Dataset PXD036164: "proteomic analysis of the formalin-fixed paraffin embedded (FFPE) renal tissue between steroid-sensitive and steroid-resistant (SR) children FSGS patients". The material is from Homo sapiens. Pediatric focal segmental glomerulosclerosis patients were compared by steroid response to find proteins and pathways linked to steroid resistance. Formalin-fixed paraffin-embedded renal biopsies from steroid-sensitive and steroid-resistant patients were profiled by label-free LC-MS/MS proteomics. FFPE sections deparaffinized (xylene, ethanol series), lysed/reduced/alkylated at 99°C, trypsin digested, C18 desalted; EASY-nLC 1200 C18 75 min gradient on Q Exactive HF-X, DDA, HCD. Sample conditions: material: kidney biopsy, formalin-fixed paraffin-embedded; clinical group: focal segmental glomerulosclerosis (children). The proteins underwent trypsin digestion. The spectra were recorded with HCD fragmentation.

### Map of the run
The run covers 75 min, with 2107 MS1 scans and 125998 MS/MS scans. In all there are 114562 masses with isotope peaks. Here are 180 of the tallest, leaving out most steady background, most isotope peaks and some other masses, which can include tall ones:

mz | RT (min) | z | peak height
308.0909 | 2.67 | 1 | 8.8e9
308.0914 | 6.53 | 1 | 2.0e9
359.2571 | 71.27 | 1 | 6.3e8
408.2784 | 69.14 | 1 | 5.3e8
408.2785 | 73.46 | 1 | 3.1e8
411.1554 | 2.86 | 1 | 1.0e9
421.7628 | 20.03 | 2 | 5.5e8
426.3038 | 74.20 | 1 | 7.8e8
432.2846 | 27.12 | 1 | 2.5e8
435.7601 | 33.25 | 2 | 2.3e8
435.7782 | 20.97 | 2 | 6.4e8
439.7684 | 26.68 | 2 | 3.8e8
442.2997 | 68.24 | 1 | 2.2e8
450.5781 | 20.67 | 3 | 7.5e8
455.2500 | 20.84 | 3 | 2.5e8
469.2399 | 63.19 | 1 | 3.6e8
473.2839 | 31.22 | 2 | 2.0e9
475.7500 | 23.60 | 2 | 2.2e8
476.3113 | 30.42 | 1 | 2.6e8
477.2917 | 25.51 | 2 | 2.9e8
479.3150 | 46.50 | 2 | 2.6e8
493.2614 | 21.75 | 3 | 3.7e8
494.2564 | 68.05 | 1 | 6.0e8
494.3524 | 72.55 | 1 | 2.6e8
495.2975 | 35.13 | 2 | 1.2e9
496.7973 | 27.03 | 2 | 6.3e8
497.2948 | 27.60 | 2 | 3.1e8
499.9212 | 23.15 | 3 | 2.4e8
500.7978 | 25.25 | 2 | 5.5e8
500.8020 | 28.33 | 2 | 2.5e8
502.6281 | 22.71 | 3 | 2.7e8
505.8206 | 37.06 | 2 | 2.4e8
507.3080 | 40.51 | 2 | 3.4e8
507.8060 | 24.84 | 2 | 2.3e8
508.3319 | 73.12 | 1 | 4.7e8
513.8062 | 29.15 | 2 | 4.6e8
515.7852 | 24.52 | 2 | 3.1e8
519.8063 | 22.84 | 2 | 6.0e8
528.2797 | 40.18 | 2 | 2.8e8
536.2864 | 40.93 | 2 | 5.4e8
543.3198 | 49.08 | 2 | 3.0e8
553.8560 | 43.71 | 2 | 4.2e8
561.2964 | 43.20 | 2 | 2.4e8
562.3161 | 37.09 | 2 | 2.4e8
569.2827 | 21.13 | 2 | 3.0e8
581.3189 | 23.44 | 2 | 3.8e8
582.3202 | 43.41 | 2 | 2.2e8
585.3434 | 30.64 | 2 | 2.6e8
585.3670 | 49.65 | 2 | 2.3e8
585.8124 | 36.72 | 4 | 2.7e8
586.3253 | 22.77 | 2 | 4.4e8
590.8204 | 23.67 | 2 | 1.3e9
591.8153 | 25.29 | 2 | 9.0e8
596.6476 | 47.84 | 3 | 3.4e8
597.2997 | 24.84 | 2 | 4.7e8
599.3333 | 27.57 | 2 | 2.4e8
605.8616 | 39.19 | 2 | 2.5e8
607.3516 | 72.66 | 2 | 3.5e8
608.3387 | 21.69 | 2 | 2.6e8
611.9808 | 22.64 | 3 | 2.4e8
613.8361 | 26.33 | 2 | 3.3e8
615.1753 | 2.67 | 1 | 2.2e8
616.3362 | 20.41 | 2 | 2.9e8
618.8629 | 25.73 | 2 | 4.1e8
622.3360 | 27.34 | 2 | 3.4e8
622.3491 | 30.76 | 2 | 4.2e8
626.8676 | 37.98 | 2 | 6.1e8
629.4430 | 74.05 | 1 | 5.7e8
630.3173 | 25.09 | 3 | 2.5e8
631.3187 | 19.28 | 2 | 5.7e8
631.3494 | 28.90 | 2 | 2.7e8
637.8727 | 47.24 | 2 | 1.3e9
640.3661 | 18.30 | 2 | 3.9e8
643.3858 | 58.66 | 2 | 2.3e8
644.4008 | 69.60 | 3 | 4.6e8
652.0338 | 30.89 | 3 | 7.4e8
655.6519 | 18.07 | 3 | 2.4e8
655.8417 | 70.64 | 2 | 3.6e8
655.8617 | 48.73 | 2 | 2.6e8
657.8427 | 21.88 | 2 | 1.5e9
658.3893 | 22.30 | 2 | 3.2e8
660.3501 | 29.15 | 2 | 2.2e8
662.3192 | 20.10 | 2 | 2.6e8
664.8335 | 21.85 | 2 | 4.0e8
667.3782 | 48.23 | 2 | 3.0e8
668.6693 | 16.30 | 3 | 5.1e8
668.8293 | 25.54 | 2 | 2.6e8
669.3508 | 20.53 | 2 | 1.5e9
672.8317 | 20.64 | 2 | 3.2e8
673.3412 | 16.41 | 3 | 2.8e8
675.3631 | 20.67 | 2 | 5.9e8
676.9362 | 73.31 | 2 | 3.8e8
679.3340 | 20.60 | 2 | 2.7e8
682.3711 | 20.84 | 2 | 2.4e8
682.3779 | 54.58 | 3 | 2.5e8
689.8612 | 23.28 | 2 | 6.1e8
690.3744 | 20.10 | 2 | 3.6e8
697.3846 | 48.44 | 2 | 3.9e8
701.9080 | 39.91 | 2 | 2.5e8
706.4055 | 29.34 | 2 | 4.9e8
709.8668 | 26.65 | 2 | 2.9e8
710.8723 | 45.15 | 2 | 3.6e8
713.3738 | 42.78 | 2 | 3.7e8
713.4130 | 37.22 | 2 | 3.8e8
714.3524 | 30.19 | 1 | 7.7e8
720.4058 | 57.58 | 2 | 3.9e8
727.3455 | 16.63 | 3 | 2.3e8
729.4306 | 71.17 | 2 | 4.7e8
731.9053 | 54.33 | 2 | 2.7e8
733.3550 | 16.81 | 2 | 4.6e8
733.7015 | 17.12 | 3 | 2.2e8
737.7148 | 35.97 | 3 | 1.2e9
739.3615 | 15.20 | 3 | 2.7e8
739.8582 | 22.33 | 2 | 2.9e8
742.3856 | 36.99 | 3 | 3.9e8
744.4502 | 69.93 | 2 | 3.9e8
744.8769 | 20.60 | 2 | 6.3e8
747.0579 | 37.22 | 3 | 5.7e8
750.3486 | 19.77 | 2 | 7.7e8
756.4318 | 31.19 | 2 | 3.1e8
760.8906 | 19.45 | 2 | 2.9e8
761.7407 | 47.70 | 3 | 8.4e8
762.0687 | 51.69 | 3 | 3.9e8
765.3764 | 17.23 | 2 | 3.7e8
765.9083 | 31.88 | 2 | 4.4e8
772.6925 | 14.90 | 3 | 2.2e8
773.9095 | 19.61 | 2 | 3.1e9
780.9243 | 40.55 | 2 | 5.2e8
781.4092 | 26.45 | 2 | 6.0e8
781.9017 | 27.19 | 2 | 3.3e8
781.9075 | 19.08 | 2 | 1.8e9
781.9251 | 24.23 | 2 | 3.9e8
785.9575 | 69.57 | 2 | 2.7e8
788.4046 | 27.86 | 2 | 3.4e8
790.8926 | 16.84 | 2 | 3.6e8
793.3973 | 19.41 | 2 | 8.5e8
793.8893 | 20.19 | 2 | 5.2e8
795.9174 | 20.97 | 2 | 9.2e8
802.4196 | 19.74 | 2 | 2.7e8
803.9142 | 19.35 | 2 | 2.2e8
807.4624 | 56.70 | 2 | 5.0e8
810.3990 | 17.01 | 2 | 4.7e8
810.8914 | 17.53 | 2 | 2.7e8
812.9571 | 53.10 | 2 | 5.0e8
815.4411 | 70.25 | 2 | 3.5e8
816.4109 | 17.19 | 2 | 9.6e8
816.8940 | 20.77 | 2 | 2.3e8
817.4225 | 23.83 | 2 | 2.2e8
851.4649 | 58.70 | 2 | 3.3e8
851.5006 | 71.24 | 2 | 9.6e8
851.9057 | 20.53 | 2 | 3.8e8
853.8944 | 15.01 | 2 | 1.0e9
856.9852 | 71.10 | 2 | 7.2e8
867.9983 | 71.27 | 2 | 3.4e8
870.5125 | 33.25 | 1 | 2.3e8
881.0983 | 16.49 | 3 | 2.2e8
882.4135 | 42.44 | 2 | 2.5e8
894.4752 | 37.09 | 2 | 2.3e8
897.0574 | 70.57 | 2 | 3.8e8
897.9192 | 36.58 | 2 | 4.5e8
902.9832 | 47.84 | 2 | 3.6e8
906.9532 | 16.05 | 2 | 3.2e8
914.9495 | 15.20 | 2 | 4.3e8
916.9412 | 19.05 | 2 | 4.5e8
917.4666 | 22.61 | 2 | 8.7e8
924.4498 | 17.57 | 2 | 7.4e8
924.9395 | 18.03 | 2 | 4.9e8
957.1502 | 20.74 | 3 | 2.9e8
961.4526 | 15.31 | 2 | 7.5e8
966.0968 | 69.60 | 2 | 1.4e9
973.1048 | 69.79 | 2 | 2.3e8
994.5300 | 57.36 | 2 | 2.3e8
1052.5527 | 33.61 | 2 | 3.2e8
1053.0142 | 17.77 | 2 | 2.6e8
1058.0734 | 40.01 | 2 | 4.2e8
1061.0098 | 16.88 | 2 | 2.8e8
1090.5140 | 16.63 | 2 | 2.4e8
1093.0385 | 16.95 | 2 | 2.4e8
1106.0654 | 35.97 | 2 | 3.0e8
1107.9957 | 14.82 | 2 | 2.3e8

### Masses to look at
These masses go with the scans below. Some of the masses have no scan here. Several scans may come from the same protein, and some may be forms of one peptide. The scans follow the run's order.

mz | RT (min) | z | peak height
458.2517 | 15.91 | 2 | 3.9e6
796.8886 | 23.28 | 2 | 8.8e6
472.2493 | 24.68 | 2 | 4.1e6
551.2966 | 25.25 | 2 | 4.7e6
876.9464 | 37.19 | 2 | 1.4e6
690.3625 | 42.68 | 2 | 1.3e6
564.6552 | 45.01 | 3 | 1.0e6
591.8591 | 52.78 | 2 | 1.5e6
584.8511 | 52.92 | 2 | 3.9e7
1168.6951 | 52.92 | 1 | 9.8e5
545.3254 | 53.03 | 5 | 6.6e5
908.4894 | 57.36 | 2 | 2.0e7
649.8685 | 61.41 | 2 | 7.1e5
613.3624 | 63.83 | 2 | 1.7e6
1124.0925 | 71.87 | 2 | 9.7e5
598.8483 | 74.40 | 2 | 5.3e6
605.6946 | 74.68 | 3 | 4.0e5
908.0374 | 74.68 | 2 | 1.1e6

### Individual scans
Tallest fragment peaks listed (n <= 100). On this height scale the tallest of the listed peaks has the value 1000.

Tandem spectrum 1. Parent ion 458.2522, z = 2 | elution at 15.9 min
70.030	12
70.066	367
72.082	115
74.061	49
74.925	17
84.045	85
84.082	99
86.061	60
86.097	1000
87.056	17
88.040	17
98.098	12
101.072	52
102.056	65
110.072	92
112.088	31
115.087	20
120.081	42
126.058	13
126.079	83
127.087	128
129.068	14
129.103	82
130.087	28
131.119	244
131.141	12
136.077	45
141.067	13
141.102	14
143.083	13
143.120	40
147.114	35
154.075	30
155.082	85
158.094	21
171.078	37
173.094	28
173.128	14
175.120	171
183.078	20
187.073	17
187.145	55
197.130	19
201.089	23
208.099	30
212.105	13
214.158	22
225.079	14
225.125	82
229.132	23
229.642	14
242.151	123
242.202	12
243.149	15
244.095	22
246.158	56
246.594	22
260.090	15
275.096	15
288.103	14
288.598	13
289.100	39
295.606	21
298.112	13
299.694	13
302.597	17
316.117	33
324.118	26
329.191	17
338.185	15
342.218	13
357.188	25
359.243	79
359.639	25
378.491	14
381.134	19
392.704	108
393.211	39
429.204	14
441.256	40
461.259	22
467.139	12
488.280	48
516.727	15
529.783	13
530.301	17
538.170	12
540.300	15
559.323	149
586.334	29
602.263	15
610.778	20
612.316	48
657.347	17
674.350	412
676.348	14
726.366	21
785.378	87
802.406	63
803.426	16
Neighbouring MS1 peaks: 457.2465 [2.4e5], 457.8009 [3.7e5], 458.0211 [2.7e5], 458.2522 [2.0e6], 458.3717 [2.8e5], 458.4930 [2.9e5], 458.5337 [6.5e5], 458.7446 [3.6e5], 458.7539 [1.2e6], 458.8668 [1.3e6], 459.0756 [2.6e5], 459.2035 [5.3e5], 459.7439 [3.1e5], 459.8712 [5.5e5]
First choice: LQDAEIAR
Posterior probability: 0.99
From: Protein S100-A6 (S100A6, P06703)
Peak annotations: 175.120 [y1], 246.158 [y2], 359.243 [y3], 488.280 [y4], 559.323 [y5], 674.350 [y6], 802.406 [y7], 242.151 [b2], 158.094 [y1-NH3], 229.132 [y2-NH3], 342.218 [y3-NH3], 785.378 [y7-NH3], 392.704 [y7-H2O++], 225.125 [b2-NH3], 214.158 [a2], 173.094 [int AE-CO], 183.078 [int AE-H2O], 187.073 [int DA], 201.089 [int AE], 244.095 [int QD], 316.117 [int DAE], 84.045 [Imm-E-H2O], 86.097 [Imm-L/I], 88.040 [Imm-D], 101.072 [Imm-Q], 102.056 [Imm-E], 112.088 [Imm-R-NH3]

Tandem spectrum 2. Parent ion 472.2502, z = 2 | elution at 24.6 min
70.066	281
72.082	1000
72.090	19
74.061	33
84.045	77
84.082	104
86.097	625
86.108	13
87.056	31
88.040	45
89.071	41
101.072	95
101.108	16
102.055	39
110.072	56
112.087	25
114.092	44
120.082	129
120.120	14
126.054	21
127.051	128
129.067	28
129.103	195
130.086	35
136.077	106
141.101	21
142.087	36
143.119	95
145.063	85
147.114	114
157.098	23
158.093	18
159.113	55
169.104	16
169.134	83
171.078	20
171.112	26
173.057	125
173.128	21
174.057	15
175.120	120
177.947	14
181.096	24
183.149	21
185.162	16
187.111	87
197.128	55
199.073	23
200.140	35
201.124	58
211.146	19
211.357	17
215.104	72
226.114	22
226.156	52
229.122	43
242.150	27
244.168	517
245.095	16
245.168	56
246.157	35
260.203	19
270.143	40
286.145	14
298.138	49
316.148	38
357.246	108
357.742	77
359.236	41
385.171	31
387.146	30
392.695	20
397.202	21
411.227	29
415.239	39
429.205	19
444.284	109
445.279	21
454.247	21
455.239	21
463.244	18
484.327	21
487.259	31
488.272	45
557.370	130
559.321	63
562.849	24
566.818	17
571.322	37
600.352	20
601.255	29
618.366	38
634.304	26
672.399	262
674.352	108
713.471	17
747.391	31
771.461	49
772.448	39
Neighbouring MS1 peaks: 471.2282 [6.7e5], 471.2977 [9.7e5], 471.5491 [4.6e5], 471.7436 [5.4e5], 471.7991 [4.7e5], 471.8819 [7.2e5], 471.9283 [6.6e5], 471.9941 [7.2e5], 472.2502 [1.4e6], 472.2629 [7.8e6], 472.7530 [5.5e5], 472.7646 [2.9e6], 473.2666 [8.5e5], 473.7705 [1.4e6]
Compared with scan 1, the neutral mass is about 28.00 Da heavier. Shared peaks include that scan's y1, y2, y3, y5 and y6. Moved by the same mass: scan 1's b2 to 270.143.
First choice: [+27.9949]-LQDAEIAR
Posterior probability: 0.60
From: Protein S100-A6 (S100A6, P06703), if the peptide is right
Peak annotations: 175.120 [y1], 246.157 [y2], 359.236 [y3], 559.321 [y5], 674.352 [y6], 142.087 [b1], 270.143 [b2], 385.171 [b3], 158.093 [y1-NH3], 392.695 [y7-H2O++], 114.092 [a1], 242.150 [a2], 463.244 [parent-H2O++], 84.045 [Imm-E-H2O], 86.097 [Imm-L/I], 88.040 [Imm-D], 101.072 [Imm-Q], 102.055 [Imm-E], 112.087 [Imm-R-NH3]

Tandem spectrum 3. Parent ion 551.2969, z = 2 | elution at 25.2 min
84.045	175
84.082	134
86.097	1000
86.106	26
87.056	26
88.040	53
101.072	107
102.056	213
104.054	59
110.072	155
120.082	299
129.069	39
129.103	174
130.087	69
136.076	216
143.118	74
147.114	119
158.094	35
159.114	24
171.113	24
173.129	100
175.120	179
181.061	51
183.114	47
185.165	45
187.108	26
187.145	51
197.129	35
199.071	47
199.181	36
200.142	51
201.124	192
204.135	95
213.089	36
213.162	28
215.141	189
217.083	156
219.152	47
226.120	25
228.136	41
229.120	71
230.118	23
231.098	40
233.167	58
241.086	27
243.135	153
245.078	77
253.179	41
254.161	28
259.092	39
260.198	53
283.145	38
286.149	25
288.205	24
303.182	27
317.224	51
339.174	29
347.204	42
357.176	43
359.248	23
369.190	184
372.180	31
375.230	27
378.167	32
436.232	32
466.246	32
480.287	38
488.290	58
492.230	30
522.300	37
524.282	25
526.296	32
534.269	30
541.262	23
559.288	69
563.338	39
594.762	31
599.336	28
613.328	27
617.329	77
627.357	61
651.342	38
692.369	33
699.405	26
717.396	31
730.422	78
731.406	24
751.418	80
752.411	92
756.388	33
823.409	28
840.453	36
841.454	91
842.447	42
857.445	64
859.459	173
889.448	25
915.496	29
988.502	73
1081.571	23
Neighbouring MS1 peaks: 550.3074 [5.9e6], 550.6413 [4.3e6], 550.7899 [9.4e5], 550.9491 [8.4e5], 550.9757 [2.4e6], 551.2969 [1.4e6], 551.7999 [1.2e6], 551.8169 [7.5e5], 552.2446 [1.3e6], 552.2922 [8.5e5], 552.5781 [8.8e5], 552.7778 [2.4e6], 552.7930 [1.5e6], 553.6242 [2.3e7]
First choice: IEELEEALR
Posterior probability: 0.65
Alternatives: IEELEAELR - 0.15; IEELNQS[+27.9949]LK - 0.10
More than one sequence is compatible with the scan.
Peak annotations for the leading candidate: 175.120 [y1], 288.205 [y2], 359.248 [y3], 488.290 [y4], 617.329 [y5], 730.422 [y6], 859.459 [y7], 988.502 [y8], 243.135 [b2], 372.180 [b3], 158.094 [y1-NH3], 841.454 [y7-H2O], 215.141 [a2], 84.045 [Imm-E-H2O], 86.097 [Imm-L/I], 102.056 [Imm-E]

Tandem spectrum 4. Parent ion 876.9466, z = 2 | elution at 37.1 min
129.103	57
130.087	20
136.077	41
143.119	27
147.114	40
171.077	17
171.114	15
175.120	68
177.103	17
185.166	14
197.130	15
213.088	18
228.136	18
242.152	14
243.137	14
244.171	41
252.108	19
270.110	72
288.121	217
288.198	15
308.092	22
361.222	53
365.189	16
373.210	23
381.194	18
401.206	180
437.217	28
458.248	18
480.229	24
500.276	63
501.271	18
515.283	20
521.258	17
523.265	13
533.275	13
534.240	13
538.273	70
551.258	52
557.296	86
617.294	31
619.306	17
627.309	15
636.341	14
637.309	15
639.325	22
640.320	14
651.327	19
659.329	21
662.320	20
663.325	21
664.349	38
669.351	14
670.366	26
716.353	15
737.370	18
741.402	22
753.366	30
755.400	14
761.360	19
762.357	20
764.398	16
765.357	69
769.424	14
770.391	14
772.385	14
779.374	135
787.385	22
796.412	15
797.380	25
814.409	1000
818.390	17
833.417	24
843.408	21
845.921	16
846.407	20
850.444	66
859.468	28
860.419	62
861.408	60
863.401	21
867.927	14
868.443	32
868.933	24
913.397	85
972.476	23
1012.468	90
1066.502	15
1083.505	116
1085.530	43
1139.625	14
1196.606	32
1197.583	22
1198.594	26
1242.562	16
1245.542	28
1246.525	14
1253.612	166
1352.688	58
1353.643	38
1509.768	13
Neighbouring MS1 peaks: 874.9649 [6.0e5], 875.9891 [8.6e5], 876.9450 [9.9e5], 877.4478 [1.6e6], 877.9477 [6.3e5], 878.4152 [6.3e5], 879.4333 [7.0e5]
First choice: [+27.9949]-TTGLVGLAVC[+57.0215]NTPHER
Posterior probability: 0.90
From: NADH dehydrogenase [ubiquinone] 1 alpha subcomplex subunit 5 (NDUFA5, Q16718)
Peak annotations: 175.120 [y1], 538.273 [y4], 639.325 [y5], 753.366 [y6], 913.397 [y7], 1012.468 [y8], 1083.505 [y9], 1253.612 [y11], 627.309 [y11++], 1352.688 [y12], 288.121 [b3], 401.206 [b4], 500.276 [b5], 557.296 [b6], 213.088 [b2-H2O], 270.110 [b3-H2O], 1198.594 [b12-NH3], 716.353 [b14-H2O++], 373.210 [a4], 867.927 [parent-H2O++], 242.152 [int GLA]

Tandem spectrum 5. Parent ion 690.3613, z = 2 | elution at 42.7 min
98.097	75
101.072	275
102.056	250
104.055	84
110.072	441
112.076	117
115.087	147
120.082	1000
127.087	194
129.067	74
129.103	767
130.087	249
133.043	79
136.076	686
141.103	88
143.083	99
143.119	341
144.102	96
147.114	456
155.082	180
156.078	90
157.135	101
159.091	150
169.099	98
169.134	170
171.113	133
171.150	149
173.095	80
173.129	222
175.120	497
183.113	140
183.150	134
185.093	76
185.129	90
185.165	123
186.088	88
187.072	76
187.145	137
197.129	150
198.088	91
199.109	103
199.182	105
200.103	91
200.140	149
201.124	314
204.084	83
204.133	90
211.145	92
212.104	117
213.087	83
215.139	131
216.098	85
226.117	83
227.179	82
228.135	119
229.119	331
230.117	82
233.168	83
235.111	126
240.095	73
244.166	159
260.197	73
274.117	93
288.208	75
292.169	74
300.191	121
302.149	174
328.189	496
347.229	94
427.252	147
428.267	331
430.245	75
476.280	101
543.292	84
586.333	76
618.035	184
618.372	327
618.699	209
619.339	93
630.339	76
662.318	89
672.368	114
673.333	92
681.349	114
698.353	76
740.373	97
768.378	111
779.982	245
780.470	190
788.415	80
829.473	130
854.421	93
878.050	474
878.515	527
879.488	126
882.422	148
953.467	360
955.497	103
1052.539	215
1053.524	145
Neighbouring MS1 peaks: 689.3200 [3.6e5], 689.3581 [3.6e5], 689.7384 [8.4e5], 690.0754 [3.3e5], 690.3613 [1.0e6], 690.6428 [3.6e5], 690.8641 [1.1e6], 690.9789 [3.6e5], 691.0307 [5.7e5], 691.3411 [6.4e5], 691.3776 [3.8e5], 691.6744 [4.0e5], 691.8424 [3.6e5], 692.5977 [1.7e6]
First choice: [+27.9949]-SIVVANYEESIK
Posterior probability: 0.80
From: 4-hydroxyphenylpyruvate dioxygenase (HPD, P32754), if the peptide is right
Peak annotations: 147.114 [y1], 260.197 [y2], 347.229 [y3], 476.280 [y4], 768.378 [y6], 882.422 [y7], 953.467 [y8], 1052.539 [y9], 229.119 [b2], 328.189 [b3], 427.252 [b4], 129.103 [y1-H2O], 130.087 [y1-NH3], 201.124 [a2], 300.191 [a3], 681.349 [parent-H2O++], 102.056 [Imm-E], 136.076 [Imm-Y]

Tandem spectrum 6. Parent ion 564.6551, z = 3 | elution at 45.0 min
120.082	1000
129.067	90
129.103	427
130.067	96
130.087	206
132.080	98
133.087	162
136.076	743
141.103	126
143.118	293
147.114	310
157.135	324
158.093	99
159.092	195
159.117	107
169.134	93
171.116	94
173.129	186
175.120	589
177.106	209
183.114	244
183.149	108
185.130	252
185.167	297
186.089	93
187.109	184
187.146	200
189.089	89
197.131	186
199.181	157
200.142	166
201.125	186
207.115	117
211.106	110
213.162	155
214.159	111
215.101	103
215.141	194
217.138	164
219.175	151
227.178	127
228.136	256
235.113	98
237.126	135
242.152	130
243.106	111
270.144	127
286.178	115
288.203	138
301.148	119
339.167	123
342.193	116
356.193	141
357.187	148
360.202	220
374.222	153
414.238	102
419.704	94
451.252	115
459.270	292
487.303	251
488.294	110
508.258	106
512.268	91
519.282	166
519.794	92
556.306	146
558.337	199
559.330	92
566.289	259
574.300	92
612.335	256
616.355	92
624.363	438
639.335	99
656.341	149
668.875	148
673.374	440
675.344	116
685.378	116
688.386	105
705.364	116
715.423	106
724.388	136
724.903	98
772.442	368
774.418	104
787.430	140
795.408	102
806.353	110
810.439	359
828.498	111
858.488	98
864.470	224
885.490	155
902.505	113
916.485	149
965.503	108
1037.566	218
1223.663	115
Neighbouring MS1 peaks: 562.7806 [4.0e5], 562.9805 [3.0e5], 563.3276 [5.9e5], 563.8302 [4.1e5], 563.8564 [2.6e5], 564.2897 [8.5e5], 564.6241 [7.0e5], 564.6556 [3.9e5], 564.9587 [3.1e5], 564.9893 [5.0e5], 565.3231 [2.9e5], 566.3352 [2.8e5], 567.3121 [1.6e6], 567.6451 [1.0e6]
First choice: LNQLSVNLWHLAQR
Posterior probability: 0.99
From: VPS35 endosomal protein-sorting factor-like (VPS35L, Q7Z3J2)
Peak annotations: 175.120 [y1], 374.222 [y3], 487.303 [y4], 624.363 [y5], 810.439 [y6], 1037.566 [y8], 519.282 [y8++], 1223.663 [y10], 612.335 [y10++], 668.875 [y11++], 228.136 [b2], 356.193 [b3], 556.306 [b5], 158.093 [y1-NH3], 357.187 [y3-NH3], 724.388 [y12-NH3++], 211.106 [b2-NH3], 339.167 [b3-NH3], 200.142 [a2], 414.238 [int LSVN], 159.092 [Imm-W]

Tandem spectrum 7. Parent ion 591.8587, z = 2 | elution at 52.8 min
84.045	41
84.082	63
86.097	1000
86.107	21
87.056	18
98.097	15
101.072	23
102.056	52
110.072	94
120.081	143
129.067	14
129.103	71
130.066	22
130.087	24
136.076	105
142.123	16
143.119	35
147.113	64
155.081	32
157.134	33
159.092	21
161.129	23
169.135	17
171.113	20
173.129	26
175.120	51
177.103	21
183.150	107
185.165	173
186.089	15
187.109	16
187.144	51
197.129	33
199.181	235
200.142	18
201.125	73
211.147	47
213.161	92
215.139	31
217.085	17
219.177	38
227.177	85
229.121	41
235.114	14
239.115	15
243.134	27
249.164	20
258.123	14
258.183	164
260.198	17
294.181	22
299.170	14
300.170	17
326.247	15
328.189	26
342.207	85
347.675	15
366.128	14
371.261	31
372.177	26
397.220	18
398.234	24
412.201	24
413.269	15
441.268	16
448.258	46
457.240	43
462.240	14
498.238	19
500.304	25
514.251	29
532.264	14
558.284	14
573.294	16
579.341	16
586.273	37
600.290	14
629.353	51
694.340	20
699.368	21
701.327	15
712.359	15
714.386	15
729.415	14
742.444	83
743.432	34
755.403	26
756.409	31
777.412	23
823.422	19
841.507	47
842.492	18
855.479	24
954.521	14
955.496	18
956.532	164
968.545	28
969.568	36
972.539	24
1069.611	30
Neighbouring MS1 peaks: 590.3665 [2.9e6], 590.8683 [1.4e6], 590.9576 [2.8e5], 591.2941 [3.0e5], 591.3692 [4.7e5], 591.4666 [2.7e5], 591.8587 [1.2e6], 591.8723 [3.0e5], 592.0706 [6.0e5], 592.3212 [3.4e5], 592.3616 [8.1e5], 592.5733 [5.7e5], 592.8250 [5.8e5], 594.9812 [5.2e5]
First choice: unidentified

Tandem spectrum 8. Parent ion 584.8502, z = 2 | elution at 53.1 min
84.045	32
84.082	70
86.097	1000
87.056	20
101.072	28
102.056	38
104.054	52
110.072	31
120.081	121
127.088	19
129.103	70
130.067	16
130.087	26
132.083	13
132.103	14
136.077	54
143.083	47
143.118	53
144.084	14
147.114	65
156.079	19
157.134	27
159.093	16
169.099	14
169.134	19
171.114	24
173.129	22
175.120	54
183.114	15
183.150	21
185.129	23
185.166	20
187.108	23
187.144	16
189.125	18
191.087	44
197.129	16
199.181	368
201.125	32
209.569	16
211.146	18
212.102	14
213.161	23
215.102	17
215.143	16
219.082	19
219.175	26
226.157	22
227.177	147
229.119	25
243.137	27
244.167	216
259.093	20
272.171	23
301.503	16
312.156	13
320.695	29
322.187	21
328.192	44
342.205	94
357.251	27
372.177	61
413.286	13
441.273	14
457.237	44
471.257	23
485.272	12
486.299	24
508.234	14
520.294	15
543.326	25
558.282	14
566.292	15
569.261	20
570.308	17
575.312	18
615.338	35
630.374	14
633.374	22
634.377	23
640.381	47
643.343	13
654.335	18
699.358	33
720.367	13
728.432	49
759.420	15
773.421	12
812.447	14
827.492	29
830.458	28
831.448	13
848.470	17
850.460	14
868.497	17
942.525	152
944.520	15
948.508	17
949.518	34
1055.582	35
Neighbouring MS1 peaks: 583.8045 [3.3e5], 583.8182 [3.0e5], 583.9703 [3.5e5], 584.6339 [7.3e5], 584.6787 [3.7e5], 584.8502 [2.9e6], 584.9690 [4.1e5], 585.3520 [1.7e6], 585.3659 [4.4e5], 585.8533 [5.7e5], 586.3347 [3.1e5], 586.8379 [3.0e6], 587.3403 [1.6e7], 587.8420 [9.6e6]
First choice: ILDVLEEIPK
Posterior probability: 0.99
From: NADH dehydrogenase [ubiquinone] 1 alpha subcomplex subunit 5 (NDUFA5, Q16718)
Peak annotations: 147.114 [y1], 244.167 [y2], 357.251 [y3], 486.299 [y4], 615.338 [y5], 728.432 [y6], 827.492 [y7], 942.525 [y8], 227.177 [b2], 342.205 [b3], 441.273 [b4], 812.447 [b7], 129.103 [y1-H2O], 130.087 [y1-NH3], 226.157 [y2-H2O], 199.181 [a2], 183.150 [int IP-CO], 185.166 [int VL-CO], 187.108 [int DV-CO], 201.125 [int LD-CO], 211.146 [int IP], 213.161 [int VL], 215.102 [int DV], 229.119 [int LD], 243.137 [int LE], 259.093 [int EE], 372.177 [int LEE], 84.045 [Imm-E-H2O], 84.082 [Imm-K-NH3], 86.097 [Imm-L/I], 102.056 [Imm-E]

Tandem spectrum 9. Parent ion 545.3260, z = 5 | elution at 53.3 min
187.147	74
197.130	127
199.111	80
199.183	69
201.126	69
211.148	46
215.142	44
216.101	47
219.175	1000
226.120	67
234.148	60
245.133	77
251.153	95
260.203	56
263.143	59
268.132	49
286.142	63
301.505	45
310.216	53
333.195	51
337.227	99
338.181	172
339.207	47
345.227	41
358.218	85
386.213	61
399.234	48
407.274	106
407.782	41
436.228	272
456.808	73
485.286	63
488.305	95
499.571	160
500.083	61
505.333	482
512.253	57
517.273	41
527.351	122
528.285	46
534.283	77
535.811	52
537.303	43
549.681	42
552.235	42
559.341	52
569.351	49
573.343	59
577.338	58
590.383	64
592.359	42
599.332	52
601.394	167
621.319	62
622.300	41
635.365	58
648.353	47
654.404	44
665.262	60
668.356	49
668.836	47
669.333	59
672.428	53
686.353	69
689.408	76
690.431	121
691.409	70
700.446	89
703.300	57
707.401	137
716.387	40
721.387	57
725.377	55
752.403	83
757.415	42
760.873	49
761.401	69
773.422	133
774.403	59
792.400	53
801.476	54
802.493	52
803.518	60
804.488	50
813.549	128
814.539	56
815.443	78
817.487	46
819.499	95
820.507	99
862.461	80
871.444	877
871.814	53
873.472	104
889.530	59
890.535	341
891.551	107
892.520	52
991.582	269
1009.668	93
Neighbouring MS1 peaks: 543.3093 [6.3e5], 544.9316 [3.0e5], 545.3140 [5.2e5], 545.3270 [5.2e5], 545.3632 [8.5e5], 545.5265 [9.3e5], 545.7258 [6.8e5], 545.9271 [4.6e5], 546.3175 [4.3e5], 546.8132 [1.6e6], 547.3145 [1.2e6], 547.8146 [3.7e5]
First choice: NELHNLLDKPQLQGIPVLVLGNK[+14.0157]R
Posterior probability: 0.35
From: ADP-ribosylation factor-like protein 8B (ARL8B, Q9NVJ2) (or a close relative), if the peptide is right
Peak annotations: 488.305 [y4], 601.394 [y5], 700.446 [y6], 813.549 [y7], 407.274 [y7++], 456.808 [y8++], 1009.668 [y9], 505.333 [y9++], 337.227 [y9+++], 590.383 [y11++], 654.404 [y12++], 534.283 [b14+++], 792.400 [b14-NH3++], 216.101 [a2]

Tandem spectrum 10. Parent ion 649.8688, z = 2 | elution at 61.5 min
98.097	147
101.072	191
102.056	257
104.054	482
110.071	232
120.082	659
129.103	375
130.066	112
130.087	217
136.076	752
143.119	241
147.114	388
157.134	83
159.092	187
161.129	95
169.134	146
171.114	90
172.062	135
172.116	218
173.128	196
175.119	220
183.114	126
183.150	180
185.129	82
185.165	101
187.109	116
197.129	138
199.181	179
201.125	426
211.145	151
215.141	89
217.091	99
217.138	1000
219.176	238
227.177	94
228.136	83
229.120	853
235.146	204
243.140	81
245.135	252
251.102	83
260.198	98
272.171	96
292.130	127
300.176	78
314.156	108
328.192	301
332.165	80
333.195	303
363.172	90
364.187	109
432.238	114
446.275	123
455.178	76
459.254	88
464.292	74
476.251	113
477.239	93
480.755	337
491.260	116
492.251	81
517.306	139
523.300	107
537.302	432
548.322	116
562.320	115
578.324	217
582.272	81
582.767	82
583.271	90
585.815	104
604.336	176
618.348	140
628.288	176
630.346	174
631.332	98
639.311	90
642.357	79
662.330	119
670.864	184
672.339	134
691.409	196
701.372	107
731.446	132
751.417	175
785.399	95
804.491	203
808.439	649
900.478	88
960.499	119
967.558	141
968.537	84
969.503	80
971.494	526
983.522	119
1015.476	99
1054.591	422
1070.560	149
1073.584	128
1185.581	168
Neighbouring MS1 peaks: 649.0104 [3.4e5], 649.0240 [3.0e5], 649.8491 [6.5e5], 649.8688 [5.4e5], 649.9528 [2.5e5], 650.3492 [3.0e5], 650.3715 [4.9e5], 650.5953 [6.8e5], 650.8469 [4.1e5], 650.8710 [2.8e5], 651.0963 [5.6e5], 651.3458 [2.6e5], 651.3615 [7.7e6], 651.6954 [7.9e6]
First choice: MLSYLINGFIK
Posterior probability: 0.99
From: VPS35 endosomal protein-sorting factor-like (VPS35L, Q7Z3J2)
Peak annotations: 147.114 [y1], 260.198 [y2], 464.292 [y4], 578.324 [y5], 691.409 [y6], 804.491 [y7], 967.558 [y8], 1054.591 [y9], 245.135 [b2], 332.165 [b3], 129.103 [y1-H2O], 130.087 [y1-NH3], 314.156 [b3-H2O], 217.138 [a2], 364.187 [int LSY], 104.054 [Imm-M], 120.082 [Imm-F], 136.076 [Imm-Y]
Looks chimeric with: IDVYGFSALWK, 2+, precursor 649.85. Ions: 229.120 [b2], 446.275 [y3], 751.417 [y6], 808.439 [y7], 971.494 [y8]

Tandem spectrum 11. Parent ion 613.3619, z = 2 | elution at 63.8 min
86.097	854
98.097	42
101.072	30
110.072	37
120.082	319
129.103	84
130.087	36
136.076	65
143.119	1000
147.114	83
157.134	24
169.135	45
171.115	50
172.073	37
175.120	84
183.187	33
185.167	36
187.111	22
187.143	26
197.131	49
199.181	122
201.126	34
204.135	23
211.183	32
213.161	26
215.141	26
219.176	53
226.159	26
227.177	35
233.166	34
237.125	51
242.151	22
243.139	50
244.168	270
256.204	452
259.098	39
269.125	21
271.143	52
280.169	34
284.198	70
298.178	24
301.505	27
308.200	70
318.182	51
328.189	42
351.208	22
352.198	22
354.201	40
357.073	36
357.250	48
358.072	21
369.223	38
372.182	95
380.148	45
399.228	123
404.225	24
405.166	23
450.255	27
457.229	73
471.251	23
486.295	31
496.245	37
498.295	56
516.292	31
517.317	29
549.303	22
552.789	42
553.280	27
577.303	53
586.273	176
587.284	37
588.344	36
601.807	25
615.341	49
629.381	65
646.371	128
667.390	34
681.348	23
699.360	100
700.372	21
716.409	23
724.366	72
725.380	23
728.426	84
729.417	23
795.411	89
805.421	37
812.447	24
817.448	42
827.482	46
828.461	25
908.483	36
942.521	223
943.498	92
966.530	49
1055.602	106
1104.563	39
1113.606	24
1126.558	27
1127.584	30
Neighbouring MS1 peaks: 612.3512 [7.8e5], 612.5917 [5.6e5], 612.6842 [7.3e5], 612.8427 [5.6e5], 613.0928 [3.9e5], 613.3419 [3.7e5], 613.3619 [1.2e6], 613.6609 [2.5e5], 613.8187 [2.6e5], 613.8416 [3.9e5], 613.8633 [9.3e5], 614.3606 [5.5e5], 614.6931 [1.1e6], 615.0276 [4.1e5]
Relative to scan 8, this peptide measures about 57.02 Da heavier. Recurring here: that scan's y1, y2, y3, y4, y5, y6, y7 and y8. Shifted by that mass: scan 8's b2 to 284.198, b3 to 399.228, b4 to 498.295.
First choice: [+57.0215]-ILDVLEEIPK
Posterior probability: 0.90
From: NADH dehydrogenase [ubiquinone] 1 alpha subcomplex subunit 5 (NDUFA5, Q16718)
Peak annotations: 147.114 [y1], 244.168 [y2], 357.250 [y3], 486.295 [y4], 615.341 [y5], 728.426 [y6], 827.482 [y7], 942.521 [y8], 1055.602 [y9], 171.115 [b1], 284.198 [b2], 399.228 [b3], 498.295 [b4], 129.103 [y1-H2O], 130.087 [y1-NH3], 226.159 [y2-H2O], 143.119 [a1], 256.204 [a2], 185.167 [int VL-CO], 213.161 [int VL], 328.189 [int LDV], 372.182 [int LEE], 471.251 [int VLEE], 86.097 [Imm-L/I]

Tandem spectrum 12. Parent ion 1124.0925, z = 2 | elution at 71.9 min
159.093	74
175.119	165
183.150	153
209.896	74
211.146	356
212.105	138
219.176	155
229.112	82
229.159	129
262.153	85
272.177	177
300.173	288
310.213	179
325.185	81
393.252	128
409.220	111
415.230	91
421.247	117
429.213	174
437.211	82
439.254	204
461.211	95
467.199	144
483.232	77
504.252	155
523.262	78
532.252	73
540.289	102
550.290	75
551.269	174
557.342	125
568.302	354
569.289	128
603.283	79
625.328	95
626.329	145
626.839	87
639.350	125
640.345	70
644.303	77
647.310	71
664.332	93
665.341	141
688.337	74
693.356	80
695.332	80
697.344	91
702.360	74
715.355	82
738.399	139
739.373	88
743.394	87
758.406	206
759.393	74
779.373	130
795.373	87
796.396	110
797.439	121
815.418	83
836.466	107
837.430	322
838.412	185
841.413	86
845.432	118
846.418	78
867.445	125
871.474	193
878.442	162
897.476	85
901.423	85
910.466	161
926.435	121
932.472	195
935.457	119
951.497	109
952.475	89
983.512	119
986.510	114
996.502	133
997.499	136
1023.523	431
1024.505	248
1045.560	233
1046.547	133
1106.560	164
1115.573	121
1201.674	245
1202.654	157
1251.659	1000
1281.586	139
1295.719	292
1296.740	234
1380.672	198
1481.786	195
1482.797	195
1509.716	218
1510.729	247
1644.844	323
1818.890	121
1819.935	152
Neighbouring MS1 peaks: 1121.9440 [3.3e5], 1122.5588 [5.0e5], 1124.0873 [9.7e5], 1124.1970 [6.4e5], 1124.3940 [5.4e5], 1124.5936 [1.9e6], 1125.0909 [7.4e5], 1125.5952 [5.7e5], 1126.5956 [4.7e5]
First choice: LWEPLVEEPPADQWK[+14.0157]WPI
Posterior probability: 0.90
From: NADH dehydrogenase [ubiquinone] 1 alpha subcomplex subunit 5 (NDUFA5, Q16718)
Peak annotations: 229.159 [y2], 415.230 [y3], 557.342 [y4], 871.474 [y6], 986.510 [y7], 1251.659 [y10], 626.329 [y10++], 1380.672 [y11], 1509.716 [y12], 300.173 [b2], 429.213 [b3], 639.350 [b5], 867.445 [b7], 996.502 [b8], 211.146 [y2-H2O], 569.289 [y9-NH3++], 796.396 [y13-NH3++], 272.177 [a2], 1115.573 [parent-NH3++], 310.213 [int PLV], 439.254 [int EPLV], 159.093 [Imm-W], 997.499 [b8 13C], 1510.729 [y12 13C]

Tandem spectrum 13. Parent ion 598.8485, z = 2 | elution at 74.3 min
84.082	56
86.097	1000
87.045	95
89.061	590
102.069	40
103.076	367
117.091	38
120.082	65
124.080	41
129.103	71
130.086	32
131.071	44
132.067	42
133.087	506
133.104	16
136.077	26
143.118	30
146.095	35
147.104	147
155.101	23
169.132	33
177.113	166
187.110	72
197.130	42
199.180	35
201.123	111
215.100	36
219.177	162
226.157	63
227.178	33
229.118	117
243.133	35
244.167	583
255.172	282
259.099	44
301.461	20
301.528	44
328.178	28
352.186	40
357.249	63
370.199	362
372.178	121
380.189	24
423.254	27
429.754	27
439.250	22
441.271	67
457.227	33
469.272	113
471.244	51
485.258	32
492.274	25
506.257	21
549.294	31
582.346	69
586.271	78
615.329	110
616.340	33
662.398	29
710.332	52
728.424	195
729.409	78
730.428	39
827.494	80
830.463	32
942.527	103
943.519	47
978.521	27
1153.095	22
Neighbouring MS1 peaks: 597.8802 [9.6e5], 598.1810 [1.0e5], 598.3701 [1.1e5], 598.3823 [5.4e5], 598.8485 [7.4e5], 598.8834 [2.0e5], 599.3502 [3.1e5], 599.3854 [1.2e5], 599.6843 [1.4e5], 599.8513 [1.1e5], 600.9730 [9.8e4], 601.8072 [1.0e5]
Compared with scan 8, this peptide measures about 28.00 Da heavier. Recurring here: scan 8's y2, y3, y5, y6, y7 and y8. Shifted by that mass: that scan's b2 to 255.172, b3 to 370.199, b4 to 469.272.
First choice: [+27.9949]-ILDVLEEIPK
Posterior probability: 0.90
From: NADH dehydrogenase [ubiquinone] 1 alpha subcomplex subunit 5 (NDUFA5, Q16718)
Peak annotations: 244.167 [y2], 357.249 [y3], 615.329 [y5], 728.424 [y6], 827.494 [y7], 942.527 [y8], 255.172 [b2], 370.199 [b3], 469.272 [b4], 582.346 [b5], 129.103 [y1-H2O], 130.086 [y1-NH3], 226.157 [y2-H2O], 352.186 [b3-H2O], 227.178 [a2], 441.271 [a4], 201.123 [int LD-CO], 229.118 [int LD], 372.178 [int LEE], 84.082 [Imm-K-NH3], 86.097 [Imm-L/I]

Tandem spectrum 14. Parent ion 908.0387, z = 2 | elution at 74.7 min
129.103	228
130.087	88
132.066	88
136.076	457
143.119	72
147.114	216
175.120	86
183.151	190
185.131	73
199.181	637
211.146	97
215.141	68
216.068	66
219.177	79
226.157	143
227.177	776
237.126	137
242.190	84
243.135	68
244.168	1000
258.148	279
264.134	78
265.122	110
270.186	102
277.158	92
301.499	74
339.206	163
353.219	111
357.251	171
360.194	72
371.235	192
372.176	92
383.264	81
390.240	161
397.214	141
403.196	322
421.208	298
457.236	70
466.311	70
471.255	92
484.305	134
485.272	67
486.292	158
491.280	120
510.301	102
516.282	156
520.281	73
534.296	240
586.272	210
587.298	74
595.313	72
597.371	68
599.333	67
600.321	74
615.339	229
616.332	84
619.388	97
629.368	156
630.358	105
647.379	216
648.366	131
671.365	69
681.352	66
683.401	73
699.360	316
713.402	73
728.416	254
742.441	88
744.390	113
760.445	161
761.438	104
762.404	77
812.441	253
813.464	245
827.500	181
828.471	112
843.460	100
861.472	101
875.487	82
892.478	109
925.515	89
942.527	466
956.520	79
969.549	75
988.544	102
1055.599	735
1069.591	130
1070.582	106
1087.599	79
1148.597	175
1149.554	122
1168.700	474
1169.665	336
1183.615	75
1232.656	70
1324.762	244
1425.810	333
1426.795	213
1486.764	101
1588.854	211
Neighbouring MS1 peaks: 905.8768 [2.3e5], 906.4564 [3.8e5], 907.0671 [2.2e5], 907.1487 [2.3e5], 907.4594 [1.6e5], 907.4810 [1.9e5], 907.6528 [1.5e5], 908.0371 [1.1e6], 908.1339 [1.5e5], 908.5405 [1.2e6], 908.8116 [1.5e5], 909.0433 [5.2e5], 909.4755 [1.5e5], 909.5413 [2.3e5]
Compared with scan 13, the neutral mass is about 618.38 Da heavier. Shared peaks include scan 13's y2, y3, y5, y6, y7 and y8.
First choice: ILYTK[+27.9949]ILDVLEEIPK
Posterior probability: 0.90
From: NADH dehydrogenase [ubiquinone] 1 alpha subcomplex subunit 5 (NDUFA5, Q16718)
Peak annotations: 147.114 [y1], 244.168 [y2], 357.251 [y3], 486.292 [y4], 615.339 [y5], 728.416 [y6], 827.500 [y7], 942.527 [y8], 1055.599 [y9], 1168.700 [y10], 1324.762 [y11], 1425.810 [y12], 713.402 [y12++], 1588.854 [y13], 227.177 [b2], 390.240 [b3], 491.280 [b4], 647.379 [b5], 129.103 [y1-H2O], 130.087 [y1-NH3], 226.157 [y2-H2O], 629.368 [b5-H2O], 630.358 [b5-NH3], 742.441 [b6-H2O], 199.181 [a2], 619.388 [a5], 183.151 [int IP-CO], 211.146 [int IP], 215.141 [int LE-CO], 243.135 [int LE], 258.148 [int TK[+27.9949]], 277.158 [int LY], 372.176 [int LEE], 383.264 [int K[+27.9949]IL], 403.196 [int YTK[+27.9949]-H2O], 421.208 [int YTK[+27.9949]], 534.296 [int LYTK[+27.9949]], 136.076 [Imm-Y]

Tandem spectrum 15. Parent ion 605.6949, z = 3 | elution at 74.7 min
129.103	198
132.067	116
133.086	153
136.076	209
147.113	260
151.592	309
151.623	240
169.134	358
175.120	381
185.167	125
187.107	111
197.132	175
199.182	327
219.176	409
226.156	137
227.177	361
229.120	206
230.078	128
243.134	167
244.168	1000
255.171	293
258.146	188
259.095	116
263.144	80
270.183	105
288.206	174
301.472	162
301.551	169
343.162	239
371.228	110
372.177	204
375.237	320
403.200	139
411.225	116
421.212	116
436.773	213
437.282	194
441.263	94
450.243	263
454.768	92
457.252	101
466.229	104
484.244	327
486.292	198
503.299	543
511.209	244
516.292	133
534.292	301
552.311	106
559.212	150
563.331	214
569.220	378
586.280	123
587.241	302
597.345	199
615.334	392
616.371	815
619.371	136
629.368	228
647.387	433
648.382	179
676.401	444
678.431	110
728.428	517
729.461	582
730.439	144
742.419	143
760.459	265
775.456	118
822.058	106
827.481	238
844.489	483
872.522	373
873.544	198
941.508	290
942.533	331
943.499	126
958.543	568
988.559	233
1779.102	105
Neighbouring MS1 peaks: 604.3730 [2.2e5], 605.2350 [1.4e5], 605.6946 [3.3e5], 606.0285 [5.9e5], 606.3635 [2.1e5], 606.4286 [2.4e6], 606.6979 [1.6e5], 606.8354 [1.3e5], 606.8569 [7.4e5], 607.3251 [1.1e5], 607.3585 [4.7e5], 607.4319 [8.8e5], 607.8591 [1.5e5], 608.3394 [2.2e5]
First choice: ILYTK[+27.9949]ILDVLEEIPK
Posterior probability: 0.50
Alternatives: [+27.9949]-ILYTKILDVLEEIPK - 0.35
These differ only in where the modification sits.
From: NADH dehydrogenase [ubiquinone] 1 alpha subcomplex subunit 5 (NDUFA5, Q16718)
Peak annotations for the leading candidate: 147.113 [y1], 244.168 [y2], 486.292 [y4], 615.334 [y5], 728.428 [y6], 827.481 [y7], 942.533 [y8], 227.177 [b2], 647.387 [b5], 760.459 [b6], 873.544 [b7], 437.282 [b7++], 988.559 [b8], 129.103 [y1-H2O], 226.156 [y2-H2O], 629.368 [b5-H2O], 199.182 [a2], 371.228 [int TK[+27.9949]I], 372.177 [int LEE], 534.292 [int LYTK[+27.9949]], 136.076 [Imm-Y]

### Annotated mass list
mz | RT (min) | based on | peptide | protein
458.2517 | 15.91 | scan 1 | LQDAEIAR | S100A6
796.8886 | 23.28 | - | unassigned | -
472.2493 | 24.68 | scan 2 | [+27.9949]-LQDAEIAR (uncertain) | S100A6, if the peptide is right
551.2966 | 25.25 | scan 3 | IEELEEALR (uncertain) | -
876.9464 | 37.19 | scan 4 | [+27.9949]-TTGLVGLAVC[+57.0215]NTPHER | NDUFA5
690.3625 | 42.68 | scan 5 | [+27.9949]-SIVVANYEESIK (uncertain) | HPD, if the peptide is right
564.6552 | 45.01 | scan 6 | LNQLSVNLWHLAQR | VPS35L
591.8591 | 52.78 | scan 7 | unassigned | -
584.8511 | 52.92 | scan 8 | ILDVLEEIPK | NDUFA5
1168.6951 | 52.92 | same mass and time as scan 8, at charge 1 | ILDVLEEIPK | NDUFA5
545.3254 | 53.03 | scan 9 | NELHNLLDKPQLQGIPVLVLGNK[+14.0157]R (only a guess) | ARL8B (or a close relative), if the peptide is right
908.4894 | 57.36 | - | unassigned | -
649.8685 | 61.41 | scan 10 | MLSYLINGFIK | VPS35L
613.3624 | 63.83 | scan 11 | [+57.0215]-ILDVLEEIPK | NDUFA5
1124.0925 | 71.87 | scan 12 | LWEPLVEEPPADQWK[+14.0157]WPI | NDUFA5
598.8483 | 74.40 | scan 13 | [+27.9949]-ILDVLEEIPK | NDUFA5
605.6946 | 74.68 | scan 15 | ILYTK[+27.9949]ILDVLEEIPK (site uncertain) | NDUFA5
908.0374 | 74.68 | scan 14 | ILYTK[+27.9949]ILDVLEEIPK | NDUFA5

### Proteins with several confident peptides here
- Scans 4, 8, 11, 12, 13, 14 and 15: 4 peptides of NADH dehydrogenase [ubiquinone] 1 alpha subcomplex subunit 5 (NDUFA5, Q16718). These scans cover residues 8-23, 26-40 and 99-116 of its 116 residues.
- Scans 6 and 10: 2 peptides of VPS35 endosomal protein-sorting factor-like (VPS35L, Q7Z3J2). These scans cover residues 632-642 and 909-922 of its 963 residues.